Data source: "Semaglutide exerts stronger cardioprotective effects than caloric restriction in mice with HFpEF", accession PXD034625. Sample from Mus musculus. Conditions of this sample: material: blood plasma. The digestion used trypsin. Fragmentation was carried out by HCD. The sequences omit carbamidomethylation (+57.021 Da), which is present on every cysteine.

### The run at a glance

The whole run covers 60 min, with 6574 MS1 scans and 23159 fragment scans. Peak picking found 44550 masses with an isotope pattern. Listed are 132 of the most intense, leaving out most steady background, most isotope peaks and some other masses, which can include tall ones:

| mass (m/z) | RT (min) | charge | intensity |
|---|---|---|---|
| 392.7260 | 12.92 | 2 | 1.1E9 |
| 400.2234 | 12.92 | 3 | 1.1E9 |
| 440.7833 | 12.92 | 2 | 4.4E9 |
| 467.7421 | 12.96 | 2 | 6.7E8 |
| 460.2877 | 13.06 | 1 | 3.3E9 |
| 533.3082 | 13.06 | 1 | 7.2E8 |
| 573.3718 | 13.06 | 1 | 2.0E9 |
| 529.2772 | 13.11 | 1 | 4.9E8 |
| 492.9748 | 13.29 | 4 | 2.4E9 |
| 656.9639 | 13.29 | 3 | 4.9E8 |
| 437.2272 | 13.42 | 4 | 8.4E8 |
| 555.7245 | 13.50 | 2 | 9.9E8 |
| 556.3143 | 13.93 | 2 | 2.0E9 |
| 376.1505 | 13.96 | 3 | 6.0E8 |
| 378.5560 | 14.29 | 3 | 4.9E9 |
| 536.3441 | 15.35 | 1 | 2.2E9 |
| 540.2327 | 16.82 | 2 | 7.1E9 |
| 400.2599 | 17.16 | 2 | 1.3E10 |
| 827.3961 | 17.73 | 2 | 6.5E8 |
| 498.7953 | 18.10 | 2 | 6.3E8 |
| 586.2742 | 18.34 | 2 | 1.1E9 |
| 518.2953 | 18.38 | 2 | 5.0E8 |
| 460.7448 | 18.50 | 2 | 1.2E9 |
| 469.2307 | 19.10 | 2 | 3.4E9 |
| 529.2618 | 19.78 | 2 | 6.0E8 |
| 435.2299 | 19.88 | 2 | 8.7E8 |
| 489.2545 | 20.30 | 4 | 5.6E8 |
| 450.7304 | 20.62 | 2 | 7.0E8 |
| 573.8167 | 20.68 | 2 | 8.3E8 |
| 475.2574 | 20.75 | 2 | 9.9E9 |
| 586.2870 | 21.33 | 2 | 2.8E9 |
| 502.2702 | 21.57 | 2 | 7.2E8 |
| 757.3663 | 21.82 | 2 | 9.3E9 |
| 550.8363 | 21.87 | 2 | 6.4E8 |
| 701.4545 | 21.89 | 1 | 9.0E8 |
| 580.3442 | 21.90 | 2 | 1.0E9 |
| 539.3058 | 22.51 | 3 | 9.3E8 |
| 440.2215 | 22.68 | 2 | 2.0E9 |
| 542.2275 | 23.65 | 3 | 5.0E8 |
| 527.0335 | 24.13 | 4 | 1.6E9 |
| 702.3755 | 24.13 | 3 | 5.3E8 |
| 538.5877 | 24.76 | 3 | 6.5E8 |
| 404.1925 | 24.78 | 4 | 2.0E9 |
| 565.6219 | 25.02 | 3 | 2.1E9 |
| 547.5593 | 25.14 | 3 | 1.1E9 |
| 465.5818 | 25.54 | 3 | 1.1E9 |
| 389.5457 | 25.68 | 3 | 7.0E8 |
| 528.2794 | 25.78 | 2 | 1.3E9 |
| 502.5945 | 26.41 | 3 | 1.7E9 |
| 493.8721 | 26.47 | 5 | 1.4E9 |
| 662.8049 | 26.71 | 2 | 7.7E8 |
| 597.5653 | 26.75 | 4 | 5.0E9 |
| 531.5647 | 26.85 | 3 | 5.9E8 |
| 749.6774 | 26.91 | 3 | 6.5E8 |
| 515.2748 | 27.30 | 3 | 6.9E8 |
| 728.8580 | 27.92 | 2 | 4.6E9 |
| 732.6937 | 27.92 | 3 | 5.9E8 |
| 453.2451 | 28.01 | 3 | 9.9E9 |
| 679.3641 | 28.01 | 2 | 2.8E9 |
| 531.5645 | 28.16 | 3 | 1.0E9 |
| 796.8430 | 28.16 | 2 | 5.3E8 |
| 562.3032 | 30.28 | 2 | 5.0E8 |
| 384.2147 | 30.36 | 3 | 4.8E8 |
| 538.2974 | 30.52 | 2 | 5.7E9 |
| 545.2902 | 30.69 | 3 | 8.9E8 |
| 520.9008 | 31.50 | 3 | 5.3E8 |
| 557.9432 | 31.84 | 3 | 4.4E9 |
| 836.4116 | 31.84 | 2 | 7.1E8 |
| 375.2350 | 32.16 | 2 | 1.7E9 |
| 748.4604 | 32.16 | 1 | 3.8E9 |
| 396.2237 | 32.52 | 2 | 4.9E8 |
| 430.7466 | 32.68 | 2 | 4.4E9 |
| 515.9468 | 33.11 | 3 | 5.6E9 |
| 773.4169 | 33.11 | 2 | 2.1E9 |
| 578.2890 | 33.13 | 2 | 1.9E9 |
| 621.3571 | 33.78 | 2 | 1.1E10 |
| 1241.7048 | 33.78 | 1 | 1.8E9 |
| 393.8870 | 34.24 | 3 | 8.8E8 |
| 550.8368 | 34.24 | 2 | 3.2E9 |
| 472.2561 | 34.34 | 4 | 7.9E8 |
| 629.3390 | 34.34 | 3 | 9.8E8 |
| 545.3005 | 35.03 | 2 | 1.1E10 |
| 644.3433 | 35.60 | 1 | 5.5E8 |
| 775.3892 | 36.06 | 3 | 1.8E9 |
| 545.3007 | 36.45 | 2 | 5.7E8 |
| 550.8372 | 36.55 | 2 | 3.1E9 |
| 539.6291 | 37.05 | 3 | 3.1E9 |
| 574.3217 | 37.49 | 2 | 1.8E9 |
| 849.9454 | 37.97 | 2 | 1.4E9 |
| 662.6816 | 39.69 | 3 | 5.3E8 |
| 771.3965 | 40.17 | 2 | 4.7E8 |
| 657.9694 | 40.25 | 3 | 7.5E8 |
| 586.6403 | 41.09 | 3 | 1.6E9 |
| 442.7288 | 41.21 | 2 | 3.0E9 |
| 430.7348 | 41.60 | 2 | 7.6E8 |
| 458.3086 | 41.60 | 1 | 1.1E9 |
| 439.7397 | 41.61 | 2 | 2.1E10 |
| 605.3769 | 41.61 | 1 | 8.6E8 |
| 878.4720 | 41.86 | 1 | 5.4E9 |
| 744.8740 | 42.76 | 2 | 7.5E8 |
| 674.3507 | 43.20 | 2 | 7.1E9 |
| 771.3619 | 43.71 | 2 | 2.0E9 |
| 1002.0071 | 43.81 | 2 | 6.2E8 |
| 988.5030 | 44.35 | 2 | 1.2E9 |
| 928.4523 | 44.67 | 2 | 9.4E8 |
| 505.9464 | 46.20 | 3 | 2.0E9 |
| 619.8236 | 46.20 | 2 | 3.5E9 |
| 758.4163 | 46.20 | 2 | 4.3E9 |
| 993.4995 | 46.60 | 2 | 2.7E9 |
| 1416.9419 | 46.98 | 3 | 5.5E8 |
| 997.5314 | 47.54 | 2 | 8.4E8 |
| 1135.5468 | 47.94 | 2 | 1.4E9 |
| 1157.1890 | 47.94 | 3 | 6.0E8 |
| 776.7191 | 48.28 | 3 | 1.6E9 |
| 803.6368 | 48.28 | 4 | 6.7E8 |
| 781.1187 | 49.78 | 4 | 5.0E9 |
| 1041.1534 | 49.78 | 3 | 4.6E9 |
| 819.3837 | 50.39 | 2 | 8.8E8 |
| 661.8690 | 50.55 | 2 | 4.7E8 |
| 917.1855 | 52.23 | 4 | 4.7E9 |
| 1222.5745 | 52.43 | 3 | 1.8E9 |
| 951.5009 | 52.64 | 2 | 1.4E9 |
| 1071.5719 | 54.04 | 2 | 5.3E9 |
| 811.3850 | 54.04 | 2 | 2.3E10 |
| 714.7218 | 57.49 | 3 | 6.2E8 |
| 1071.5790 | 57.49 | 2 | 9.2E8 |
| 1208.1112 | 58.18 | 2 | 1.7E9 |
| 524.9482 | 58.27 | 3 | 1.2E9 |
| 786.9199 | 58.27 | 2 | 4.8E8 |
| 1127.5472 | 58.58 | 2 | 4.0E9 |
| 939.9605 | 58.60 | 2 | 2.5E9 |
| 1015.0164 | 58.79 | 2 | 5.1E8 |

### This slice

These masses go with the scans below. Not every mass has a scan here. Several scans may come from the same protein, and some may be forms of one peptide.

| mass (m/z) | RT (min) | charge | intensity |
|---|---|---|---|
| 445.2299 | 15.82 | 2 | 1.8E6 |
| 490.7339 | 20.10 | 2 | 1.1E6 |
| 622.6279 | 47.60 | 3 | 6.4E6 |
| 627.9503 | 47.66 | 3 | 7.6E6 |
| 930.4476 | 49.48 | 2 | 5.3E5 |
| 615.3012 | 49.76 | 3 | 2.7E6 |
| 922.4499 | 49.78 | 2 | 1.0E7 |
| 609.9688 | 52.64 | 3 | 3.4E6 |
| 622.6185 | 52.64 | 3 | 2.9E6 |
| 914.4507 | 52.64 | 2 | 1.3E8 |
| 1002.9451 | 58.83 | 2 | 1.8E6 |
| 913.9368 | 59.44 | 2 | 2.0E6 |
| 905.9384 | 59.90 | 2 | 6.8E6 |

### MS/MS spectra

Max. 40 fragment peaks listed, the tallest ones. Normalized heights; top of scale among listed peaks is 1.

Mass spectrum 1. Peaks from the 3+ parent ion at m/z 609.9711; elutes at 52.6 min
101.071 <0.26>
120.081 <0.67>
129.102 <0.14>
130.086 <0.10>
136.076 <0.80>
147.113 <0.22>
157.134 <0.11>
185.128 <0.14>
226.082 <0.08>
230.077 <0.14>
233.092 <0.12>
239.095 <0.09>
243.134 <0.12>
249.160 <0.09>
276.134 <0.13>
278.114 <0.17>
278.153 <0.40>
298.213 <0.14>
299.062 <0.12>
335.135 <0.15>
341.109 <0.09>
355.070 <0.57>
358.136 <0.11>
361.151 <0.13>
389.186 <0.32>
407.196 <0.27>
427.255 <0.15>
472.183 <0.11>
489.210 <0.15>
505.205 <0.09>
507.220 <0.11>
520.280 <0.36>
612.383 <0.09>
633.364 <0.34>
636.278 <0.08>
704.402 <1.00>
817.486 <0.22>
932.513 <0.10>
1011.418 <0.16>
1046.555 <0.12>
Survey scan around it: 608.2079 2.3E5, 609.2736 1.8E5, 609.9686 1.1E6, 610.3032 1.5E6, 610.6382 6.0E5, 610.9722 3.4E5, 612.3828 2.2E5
Marked peaks: immonium Q (101.071), immonium F (120.081), y1-H2O (129.102), y1-NH3 (130.086), immonium Y (136.076), y1 (147.113), internal IA-CO (157.134), internal IA (185.128), internal ND (230.077), internal IE (243.134), internal FQ (276.134), b2 (278.114), y2 (278.153), internal IAL (298.213), b3 (335.135), internal QND (358.136), y3-H2O (389.186), y3 (407.196), internal ALIE (427.255), b5-H2O (489.210), internal FQND (505.205), b5 (507.220), y4 (520.280), y5 (633.364), b6-H2O (636.278), y6 (704.402), y7 (817.486), y8 (932.513), b9 (1011.418), y9 (1046.555)
Candidate: YNGATFQNDIALIEMK (prob. 99%)

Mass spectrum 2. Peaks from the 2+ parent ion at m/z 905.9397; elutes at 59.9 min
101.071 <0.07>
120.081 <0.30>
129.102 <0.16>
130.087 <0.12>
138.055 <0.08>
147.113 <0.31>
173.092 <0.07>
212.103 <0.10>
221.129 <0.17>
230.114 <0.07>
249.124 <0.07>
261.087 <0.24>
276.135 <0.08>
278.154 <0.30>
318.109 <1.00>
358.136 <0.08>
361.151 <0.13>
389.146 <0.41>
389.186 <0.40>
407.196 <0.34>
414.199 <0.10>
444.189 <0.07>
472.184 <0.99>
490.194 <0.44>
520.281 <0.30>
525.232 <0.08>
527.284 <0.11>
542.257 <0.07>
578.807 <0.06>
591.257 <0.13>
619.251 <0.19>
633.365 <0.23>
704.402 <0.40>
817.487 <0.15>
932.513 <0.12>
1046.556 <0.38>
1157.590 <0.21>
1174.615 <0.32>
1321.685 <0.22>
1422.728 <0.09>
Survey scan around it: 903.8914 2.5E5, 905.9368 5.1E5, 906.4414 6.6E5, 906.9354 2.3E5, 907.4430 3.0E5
Compared with scan 1, the neutral mass is about 17.03 Da lighter. Recurring here: that scan's y2, y3, y4, y5, y6, y7, y8 and y9. Moved by the same mass: scan 1's b2 to 261.087, b3 to 318.109, b5 to 490.194.
Marked peaks: immonium Q (101.071), immonium F (120.081), y1-H2O (129.102), y1-NH3 (130.087), y1 (147.113), internal AT (173.092), internal GAT-H2O (212.103), internal TF-CO (221.129), internal GAT (230.114), internal TF (249.124), b2 (261.087), internal FQ (276.135), y2 (278.154), b3 (318.109), internal QND (358.136), a4 (361.151), b4 (389.146), y3-H2O (389.186), y3 (407.196), internal NDIA (414.199), b5-H2O (472.184), b5 (490.194), y4 (520.281), y10-H2O²⁺ (578.807), b6-H2O (619.251), y5 (633.365), y6 (704.402), y7 (817.487), y8 (932.513), y9 (1046.556), y10-NH3 (1157.590), y10 (1174.615), y11 (1321.685), y12 (1422.728)
Candidate: YN[Ammonia-loss]GATFQNDIALIEMK (prob. 75%) / something else (prob. 25%)

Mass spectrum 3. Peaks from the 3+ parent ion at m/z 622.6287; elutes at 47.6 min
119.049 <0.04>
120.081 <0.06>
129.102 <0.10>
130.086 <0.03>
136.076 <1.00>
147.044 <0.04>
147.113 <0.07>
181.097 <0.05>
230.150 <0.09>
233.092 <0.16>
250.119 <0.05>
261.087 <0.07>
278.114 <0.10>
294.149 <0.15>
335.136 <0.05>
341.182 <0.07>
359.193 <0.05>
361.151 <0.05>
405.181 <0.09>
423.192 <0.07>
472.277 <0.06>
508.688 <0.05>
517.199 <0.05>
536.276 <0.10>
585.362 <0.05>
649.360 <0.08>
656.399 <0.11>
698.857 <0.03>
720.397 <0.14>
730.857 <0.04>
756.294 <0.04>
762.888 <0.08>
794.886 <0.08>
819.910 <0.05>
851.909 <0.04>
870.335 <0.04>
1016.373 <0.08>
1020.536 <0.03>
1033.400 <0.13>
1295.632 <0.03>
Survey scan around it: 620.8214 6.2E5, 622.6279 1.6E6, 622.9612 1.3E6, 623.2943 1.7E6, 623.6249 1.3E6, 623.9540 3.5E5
Compared with scan 1, this peptide measures about 37.97 Da heavier. The peaks in common include scan 1's b2, b3 and y1.
Marked peaks: immonium F (120.081), y1-H2O (129.102), y1-NH3 (130.086), immonium Y (136.076), y1 (147.113), y2-CH4SO (230.150), a2 (250.119), b2-NH3 (261.087), b2 (278.114), y2 (294.149), b3 (335.136), y3-CH4SO (359.193), y3-H2O (405.181), y3 (423.192), y4-CH4SO (472.277), y4 (536.276), y5-CH4SO (585.362), y5 (649.360), y6-CH4SO (656.399), y12-CH4SO²⁺ (698.857), y6 (720.397), y12²⁺ (730.857), y14-CH4SO²⁺ (762.888), y14²⁺ (794.886), y15-CH4SO²⁺ (819.910), y15²⁺ (851.909), b9-NH3 (1016.373), y9-CH4SO (1020.536), b9 (1033.400)
Candidate: YNGATFQNDIALIEM[Oxidation]K with a sodium ion in place of a proton (+21.982 Da); the site is not settled (prob. 90%)

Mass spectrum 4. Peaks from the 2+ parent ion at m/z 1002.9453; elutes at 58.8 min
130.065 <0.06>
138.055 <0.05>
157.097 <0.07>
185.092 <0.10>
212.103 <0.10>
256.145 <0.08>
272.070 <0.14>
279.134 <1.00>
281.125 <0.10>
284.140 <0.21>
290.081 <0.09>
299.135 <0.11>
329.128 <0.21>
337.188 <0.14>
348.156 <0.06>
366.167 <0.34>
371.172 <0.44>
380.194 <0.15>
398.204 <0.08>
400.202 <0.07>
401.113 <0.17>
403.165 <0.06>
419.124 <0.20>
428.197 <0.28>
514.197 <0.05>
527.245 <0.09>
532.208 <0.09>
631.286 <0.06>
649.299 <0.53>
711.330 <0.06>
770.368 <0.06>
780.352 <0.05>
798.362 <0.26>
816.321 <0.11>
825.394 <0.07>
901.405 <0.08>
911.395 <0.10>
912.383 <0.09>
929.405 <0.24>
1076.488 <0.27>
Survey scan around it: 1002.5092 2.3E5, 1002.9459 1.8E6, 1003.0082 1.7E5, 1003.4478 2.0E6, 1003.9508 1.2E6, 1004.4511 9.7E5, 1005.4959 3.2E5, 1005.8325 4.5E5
Marked peaks: internal SP-CO (157.097), internal SP (185.092), internal PN (212.103), internal PW-CO (256.145), b2-H2O (272.070), y2 (279.134), internal PNS-H2O (281.125), internal PW (284.140), b2 (290.081), internal PNS (299.135), internal PAC (329.128), y3-H2O (348.156), y3 (366.167), internal PWS (371.172), internal PNSV (398.204), b3-H2O (401.113), internal CEL (403.165), b3 (419.124), internal VPAC (428.197), b4-H2O (514.197), b4 (532.208), y5-H2O (631.286), y5 (649.299), internal PACVPW (711.330), a8 (901.405), b8-H2O (911.395), b8-NH3 (912.383), b8 (929.405), y9 (1076.488)
Candidate: ECELPNSVPACVPWSPY (prob. 90%)

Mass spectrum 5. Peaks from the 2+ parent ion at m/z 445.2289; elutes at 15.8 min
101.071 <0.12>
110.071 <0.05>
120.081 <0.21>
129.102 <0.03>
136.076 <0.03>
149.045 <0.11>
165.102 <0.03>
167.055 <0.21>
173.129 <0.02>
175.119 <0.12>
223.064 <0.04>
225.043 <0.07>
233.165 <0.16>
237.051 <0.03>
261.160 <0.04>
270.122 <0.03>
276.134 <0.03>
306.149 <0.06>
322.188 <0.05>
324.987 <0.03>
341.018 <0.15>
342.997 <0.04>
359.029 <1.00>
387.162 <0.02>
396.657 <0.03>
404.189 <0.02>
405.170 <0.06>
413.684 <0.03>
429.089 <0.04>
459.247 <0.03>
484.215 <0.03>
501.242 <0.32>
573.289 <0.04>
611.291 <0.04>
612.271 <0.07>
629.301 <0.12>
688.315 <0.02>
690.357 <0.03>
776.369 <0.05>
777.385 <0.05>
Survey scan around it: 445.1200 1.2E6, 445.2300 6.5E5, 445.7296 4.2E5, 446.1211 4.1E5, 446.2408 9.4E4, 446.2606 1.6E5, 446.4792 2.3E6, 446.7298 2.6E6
Marked peaks: immonium Q (101.071), immonium F (120.081), y1 (175.119), a2 (233.165), b2 (261.160), y5-H2O²⁺ (306.149), y3-NH3 (387.162), y3 (404.189), y4-NH3 (484.215), y4 (501.242), y5-H2O (611.291), y5-NH3 (612.271), y5 (629.301), y6 (776.369)
Candidate: LFQPNDR (prob. 99%)

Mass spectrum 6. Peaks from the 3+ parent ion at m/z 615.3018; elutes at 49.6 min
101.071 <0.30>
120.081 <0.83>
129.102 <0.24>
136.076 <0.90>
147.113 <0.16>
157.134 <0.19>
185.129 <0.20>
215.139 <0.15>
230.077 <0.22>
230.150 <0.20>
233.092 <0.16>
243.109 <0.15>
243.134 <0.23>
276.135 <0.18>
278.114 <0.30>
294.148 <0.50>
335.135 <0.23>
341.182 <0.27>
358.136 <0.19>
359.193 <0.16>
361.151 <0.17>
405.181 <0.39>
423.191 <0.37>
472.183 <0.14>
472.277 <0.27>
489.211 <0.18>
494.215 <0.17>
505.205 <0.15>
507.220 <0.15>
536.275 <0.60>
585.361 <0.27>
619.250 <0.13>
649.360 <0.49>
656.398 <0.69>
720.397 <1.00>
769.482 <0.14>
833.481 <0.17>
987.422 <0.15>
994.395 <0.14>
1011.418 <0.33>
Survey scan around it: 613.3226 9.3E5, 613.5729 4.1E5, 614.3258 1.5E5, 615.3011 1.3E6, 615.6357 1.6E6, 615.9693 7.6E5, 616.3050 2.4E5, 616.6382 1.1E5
Compared with scan 1, the neutral mass is about 15.99 Da heavier. The peaks in common include that scan's b2, b3, b5, b9 and y1. Moved by the same mass: scan 1's y2 to 294.148, y3 to 423.191, y4 to 536.275, y5 to 649.360, y6 to 720.397.
Marked peaks: immonium Q (101.071), immonium F (120.081), y1-H2O (129.102), immonium Y (136.076), y1 (147.113), internal IA-CO (157.134), internal IA (185.129), internal IE-CO (215.139), internal ND (230.077), y2-CH4SO (230.150), internal QN (243.109), internal IE (243.134), y2-H2O (276.135), b2 (278.114), y2 (294.148), b3 (335.135), internal QND (358.136), y3-CH4SO (359.193), y3-H2O (405.181), y3 (423.191), y4-CH4SO (472.277), b5-H2O (489.211), internal FQND (505.205), b5 (507.220), y4 (536.275), y5-CH4SO (585.361), y5 (649.360), y6-CH4SO (656.398), y6 (720.397), y7-CH4SO (769.482), y7 (833.481), b9-NH3 (994.395), b9 (1011.418)
Candidate: YNGATFQNDIALIEM[Oxidation]K (prob. 99%)

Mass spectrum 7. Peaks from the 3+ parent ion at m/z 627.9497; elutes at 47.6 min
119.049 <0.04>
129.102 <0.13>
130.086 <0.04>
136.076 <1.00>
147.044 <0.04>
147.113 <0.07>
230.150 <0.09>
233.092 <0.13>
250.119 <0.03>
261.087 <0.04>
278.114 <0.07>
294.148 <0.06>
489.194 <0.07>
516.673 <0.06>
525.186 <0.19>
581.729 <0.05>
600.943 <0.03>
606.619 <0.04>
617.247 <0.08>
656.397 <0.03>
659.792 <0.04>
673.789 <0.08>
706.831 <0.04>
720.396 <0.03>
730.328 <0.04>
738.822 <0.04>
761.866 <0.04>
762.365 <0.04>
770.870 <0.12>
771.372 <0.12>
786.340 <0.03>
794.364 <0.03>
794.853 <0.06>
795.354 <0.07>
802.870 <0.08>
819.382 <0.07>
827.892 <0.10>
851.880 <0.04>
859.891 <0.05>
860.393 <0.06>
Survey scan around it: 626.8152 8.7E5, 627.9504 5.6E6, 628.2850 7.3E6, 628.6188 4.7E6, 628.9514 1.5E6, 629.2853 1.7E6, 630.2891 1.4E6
Marked peaks: y1-H2O (129.102), y1-NH3 (130.086), immonium Y (136.076), y1 (147.113), y2-CH4SO (230.150), a2 (250.119), b2-NH3 (261.087), b2 (278.114), y2 (294.148), precursor-CH4SO³⁺ (606.619), y6-CH4SO (656.397), y6 (720.396), y12-NH3²⁺ (730.328), y14-CH4SO²⁺ (770.870), y14-CH4SO²⁺ 13C (771.372), y14-NH3²⁺ (794.364), y14²⁺ (802.870), y15-CH4SO²⁺ (827.892), y15²⁺ (859.891), y15²⁺ 13C (860.393)
Candidate: YNGATFQNDIALIEM[Oxidation]K plus a calcium ion in place of two protons (+37.947 Da), site not determined (prob. 40%) / something else (prob. 60%)

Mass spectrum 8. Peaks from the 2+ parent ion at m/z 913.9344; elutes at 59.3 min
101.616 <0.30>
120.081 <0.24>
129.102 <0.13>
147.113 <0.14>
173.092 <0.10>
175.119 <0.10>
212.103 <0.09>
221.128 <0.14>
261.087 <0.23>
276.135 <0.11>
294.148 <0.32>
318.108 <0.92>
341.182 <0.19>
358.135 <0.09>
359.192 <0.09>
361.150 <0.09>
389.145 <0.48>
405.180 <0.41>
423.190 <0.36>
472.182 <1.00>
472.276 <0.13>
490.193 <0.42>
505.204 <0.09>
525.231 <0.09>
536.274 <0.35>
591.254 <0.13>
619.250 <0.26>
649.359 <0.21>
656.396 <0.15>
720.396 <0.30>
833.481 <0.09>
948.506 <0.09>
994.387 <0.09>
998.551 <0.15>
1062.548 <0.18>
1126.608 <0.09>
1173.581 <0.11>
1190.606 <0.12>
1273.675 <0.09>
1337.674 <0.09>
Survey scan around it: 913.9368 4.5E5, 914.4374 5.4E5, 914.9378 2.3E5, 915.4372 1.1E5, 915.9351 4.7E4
Compared with scan 6, the neutral mass is about 17.03 Da lighter. The peaks in common include that scan's y1, y2, y3, y4, y5, y6 and y7. Moved by the same mass: that scan's b2 to 261.087, b3 to 318.108, b5 to 490.193, b9 to 994.387.
Marked peaks: immonium F (120.081), y1-H2O (129.102), y1 (147.113), internal AT (173.092), b2 (261.087), y2-H2O (276.135), y2 (294.148), b3 (318.108), internal QND (358.135), y3-CH4SO (359.192), a4 (361.150), b4 (389.145), y3-H2O (405.180), y3 (423.190), b5-H2O (472.182), y4-CH4SO (472.276), b5 (490.193), internal FQND (505.204), y4 (536.274), b6-H2O (619.250), y5 (649.359), y6-CH4SO (656.396), y6 (720.396), y7 (833.481), y8 (948.506), b9 (994.387), y9-CH4SO (998.551), y9 (1062.548), y10-CH4SO (1126.608), y10-NH3 (1173.581), y10 (1190.606), y11-CH4SO (1273.675), y11 (1337.674)
Candidate: YN[Ammonia-loss]GATFQNDIALIEM[Oxidation]K (prob. 75%) / something else (prob. 25%)

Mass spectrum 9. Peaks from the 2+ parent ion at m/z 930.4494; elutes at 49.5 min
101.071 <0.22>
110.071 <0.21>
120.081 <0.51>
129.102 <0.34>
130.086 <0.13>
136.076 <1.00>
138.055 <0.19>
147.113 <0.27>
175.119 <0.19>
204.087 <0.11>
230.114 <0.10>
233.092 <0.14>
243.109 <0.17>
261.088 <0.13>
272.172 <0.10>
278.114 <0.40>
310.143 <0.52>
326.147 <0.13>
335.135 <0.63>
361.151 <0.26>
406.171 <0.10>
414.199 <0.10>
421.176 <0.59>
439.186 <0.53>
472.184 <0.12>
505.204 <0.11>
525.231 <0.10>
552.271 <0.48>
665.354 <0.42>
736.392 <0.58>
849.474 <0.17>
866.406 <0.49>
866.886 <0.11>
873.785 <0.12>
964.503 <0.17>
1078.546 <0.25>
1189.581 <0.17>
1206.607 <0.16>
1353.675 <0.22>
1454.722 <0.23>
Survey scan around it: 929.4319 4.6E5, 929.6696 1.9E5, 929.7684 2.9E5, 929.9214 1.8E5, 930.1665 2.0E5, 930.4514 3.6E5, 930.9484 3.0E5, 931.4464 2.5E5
Relative to scan 1, this peptide measures about 31.99 Da heavier. Shared peaks include that scan's b2, b3 and y1. Shifted by that mass: scan 1's y2 to 310.143, y3 to 439.186, y4 to 552.271, y5 to 665.354, y6 to 736.392.
Marked peaks: immonium Q (101.071), immonium F (120.081), y1-H2O (129.102), y1-NH3 (130.086), immonium Y (136.076), y1 (147.113), internal GAT (230.114), internal QN (243.109), b2-NH3 (261.088), b2 (278.114), y2 (310.143), b3 (335.135), b4 (406.171), internal NDIA (414.199), y3-H2O (421.176), y3 (439.186), internal FQND (505.204), y4 (552.271), y5 (665.354), y6 (736.392), y7 (849.474), y8 (964.503), y9 (1078.546), y10-NH3 (1189.581), y10 (1206.607), y11 (1353.675), y12 (1454.722)
Candidate: YNGATFQNDIALIEM[Dioxidation]K (prob. 90%)

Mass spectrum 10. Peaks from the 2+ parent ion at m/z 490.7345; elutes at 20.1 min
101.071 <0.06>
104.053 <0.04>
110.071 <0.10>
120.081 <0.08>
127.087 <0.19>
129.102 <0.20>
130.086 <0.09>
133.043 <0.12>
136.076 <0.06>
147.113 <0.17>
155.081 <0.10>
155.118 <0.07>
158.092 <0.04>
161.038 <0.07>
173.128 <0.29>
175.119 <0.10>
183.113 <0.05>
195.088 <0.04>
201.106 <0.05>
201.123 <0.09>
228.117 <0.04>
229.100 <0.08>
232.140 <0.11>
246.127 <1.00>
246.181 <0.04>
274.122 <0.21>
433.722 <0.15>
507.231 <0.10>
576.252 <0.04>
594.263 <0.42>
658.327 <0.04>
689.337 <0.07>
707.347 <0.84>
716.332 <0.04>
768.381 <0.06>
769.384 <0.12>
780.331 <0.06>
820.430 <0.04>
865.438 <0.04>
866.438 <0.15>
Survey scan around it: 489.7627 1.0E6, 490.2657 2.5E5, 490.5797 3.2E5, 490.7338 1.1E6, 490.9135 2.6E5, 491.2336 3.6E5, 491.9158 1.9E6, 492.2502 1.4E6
Marked peaks: a1 (133.043), y1-NH3 (158.092), internal IS-CO (173.128), y1 (175.119), internal IS-H2O (183.113), internal IS (201.123), y2 (232.140), a2 (246.127), b2 (274.122), y4 (507.231), y5-H2O (576.252), y5 (594.263), y6-H2O (689.337), y6 (707.347), y7 (820.430)
Candidate: CIISGW[Dioxidation]GR (prob. 90%)

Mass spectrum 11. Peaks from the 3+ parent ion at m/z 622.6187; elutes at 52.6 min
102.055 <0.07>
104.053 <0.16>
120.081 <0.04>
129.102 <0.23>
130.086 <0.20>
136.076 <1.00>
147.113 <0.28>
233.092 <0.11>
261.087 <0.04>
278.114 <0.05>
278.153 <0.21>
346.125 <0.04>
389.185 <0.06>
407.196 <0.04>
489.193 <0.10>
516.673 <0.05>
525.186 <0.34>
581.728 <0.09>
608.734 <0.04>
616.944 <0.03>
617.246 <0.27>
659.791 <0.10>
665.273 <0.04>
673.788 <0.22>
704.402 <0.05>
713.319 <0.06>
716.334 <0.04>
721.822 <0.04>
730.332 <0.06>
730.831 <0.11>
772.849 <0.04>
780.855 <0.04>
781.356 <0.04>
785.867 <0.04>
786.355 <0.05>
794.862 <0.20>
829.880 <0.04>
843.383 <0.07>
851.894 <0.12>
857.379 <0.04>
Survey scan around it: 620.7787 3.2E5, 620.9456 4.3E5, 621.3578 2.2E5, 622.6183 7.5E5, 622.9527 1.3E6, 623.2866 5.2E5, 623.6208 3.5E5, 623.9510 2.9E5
Marked peaks: immonium E (102.055), immonium M (104.053), immonium F (120.081), y1-H2O (129.102), y1-NH3 (130.086), immonium Y (136.076), y1 (147.113), b2-NH3 (261.087), b2 (278.114), y2 (278.153), y3-H2O (389.185), y3 (407.196), precursor-NH3³⁺ (616.944), y6 (704.402), y14-H2O²⁺ (785.867), y14-NH3²⁺ (786.355), y15-NH3²⁺ (843.383), y15²⁺ (851.894)
Candidate: YNGATFQNDIALIEMK + a calcium ion in place of two protons (+37.947 Da) (site open) (prob. 40%) / something else (prob. 60%)

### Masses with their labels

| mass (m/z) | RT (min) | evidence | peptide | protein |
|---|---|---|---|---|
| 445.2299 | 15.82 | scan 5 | LFQPNDR | Cfi |
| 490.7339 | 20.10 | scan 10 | CIISGW[Dioxidation]GR | Cfi |
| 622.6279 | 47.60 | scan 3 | YNGATFQNDIALIEM[Oxidation]K, carrying a sodium ion in place of a proton (+21.982 Da) at an undetermined site | Cfi |
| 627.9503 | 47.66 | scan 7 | YNGATFQNDIALIEM[Oxidation]K, carrying a calcium ion in place of two protons (+37.947 Da) at an undetermined site (only a guess) | Cfi, if the peptide is right |
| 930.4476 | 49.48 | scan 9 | YNGATFQNDIALIEM[Dioxidation]K | Cfi |
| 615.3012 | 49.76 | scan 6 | YNGATFQNDIALIEM[Oxidation]K | Cfi |
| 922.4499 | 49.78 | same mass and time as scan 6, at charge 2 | YNGATFQNDIALIEM[Oxidation]K | Cfi |
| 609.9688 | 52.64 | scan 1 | YNGATFQNDIALIEMK | Cfi |
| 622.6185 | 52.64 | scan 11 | YNGATFQNDIALIEMK with a calcium ion in place of two protons (+37.947 Da); the site is not settled (only a guess) | Cfi, if the peptide is right |
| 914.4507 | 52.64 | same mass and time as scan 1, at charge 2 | YNGATFQNDIALIEMK | Cfi |
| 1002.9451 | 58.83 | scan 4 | ECELPNSVPACVPWSPY | Cfi |
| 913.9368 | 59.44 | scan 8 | YN[Ammonia-loss]GATFQNDIALIEM[Oxidation]K (uncertain) | Cfi, if the peptide is right |
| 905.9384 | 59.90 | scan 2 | YN[Ammonia-loss]GATFQNDIALIEMK (uncertain) | Cfi, if the peptide is right |

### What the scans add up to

- Scans 1, 3, 4, 5, 6, 9 and 10: 4 peptides of Complement factor I (Cfi, Q61129). These scans cover residues 441-456 and 463-494 of its 603 residues. Scans 2, 7, 8 and 11 may belong here too.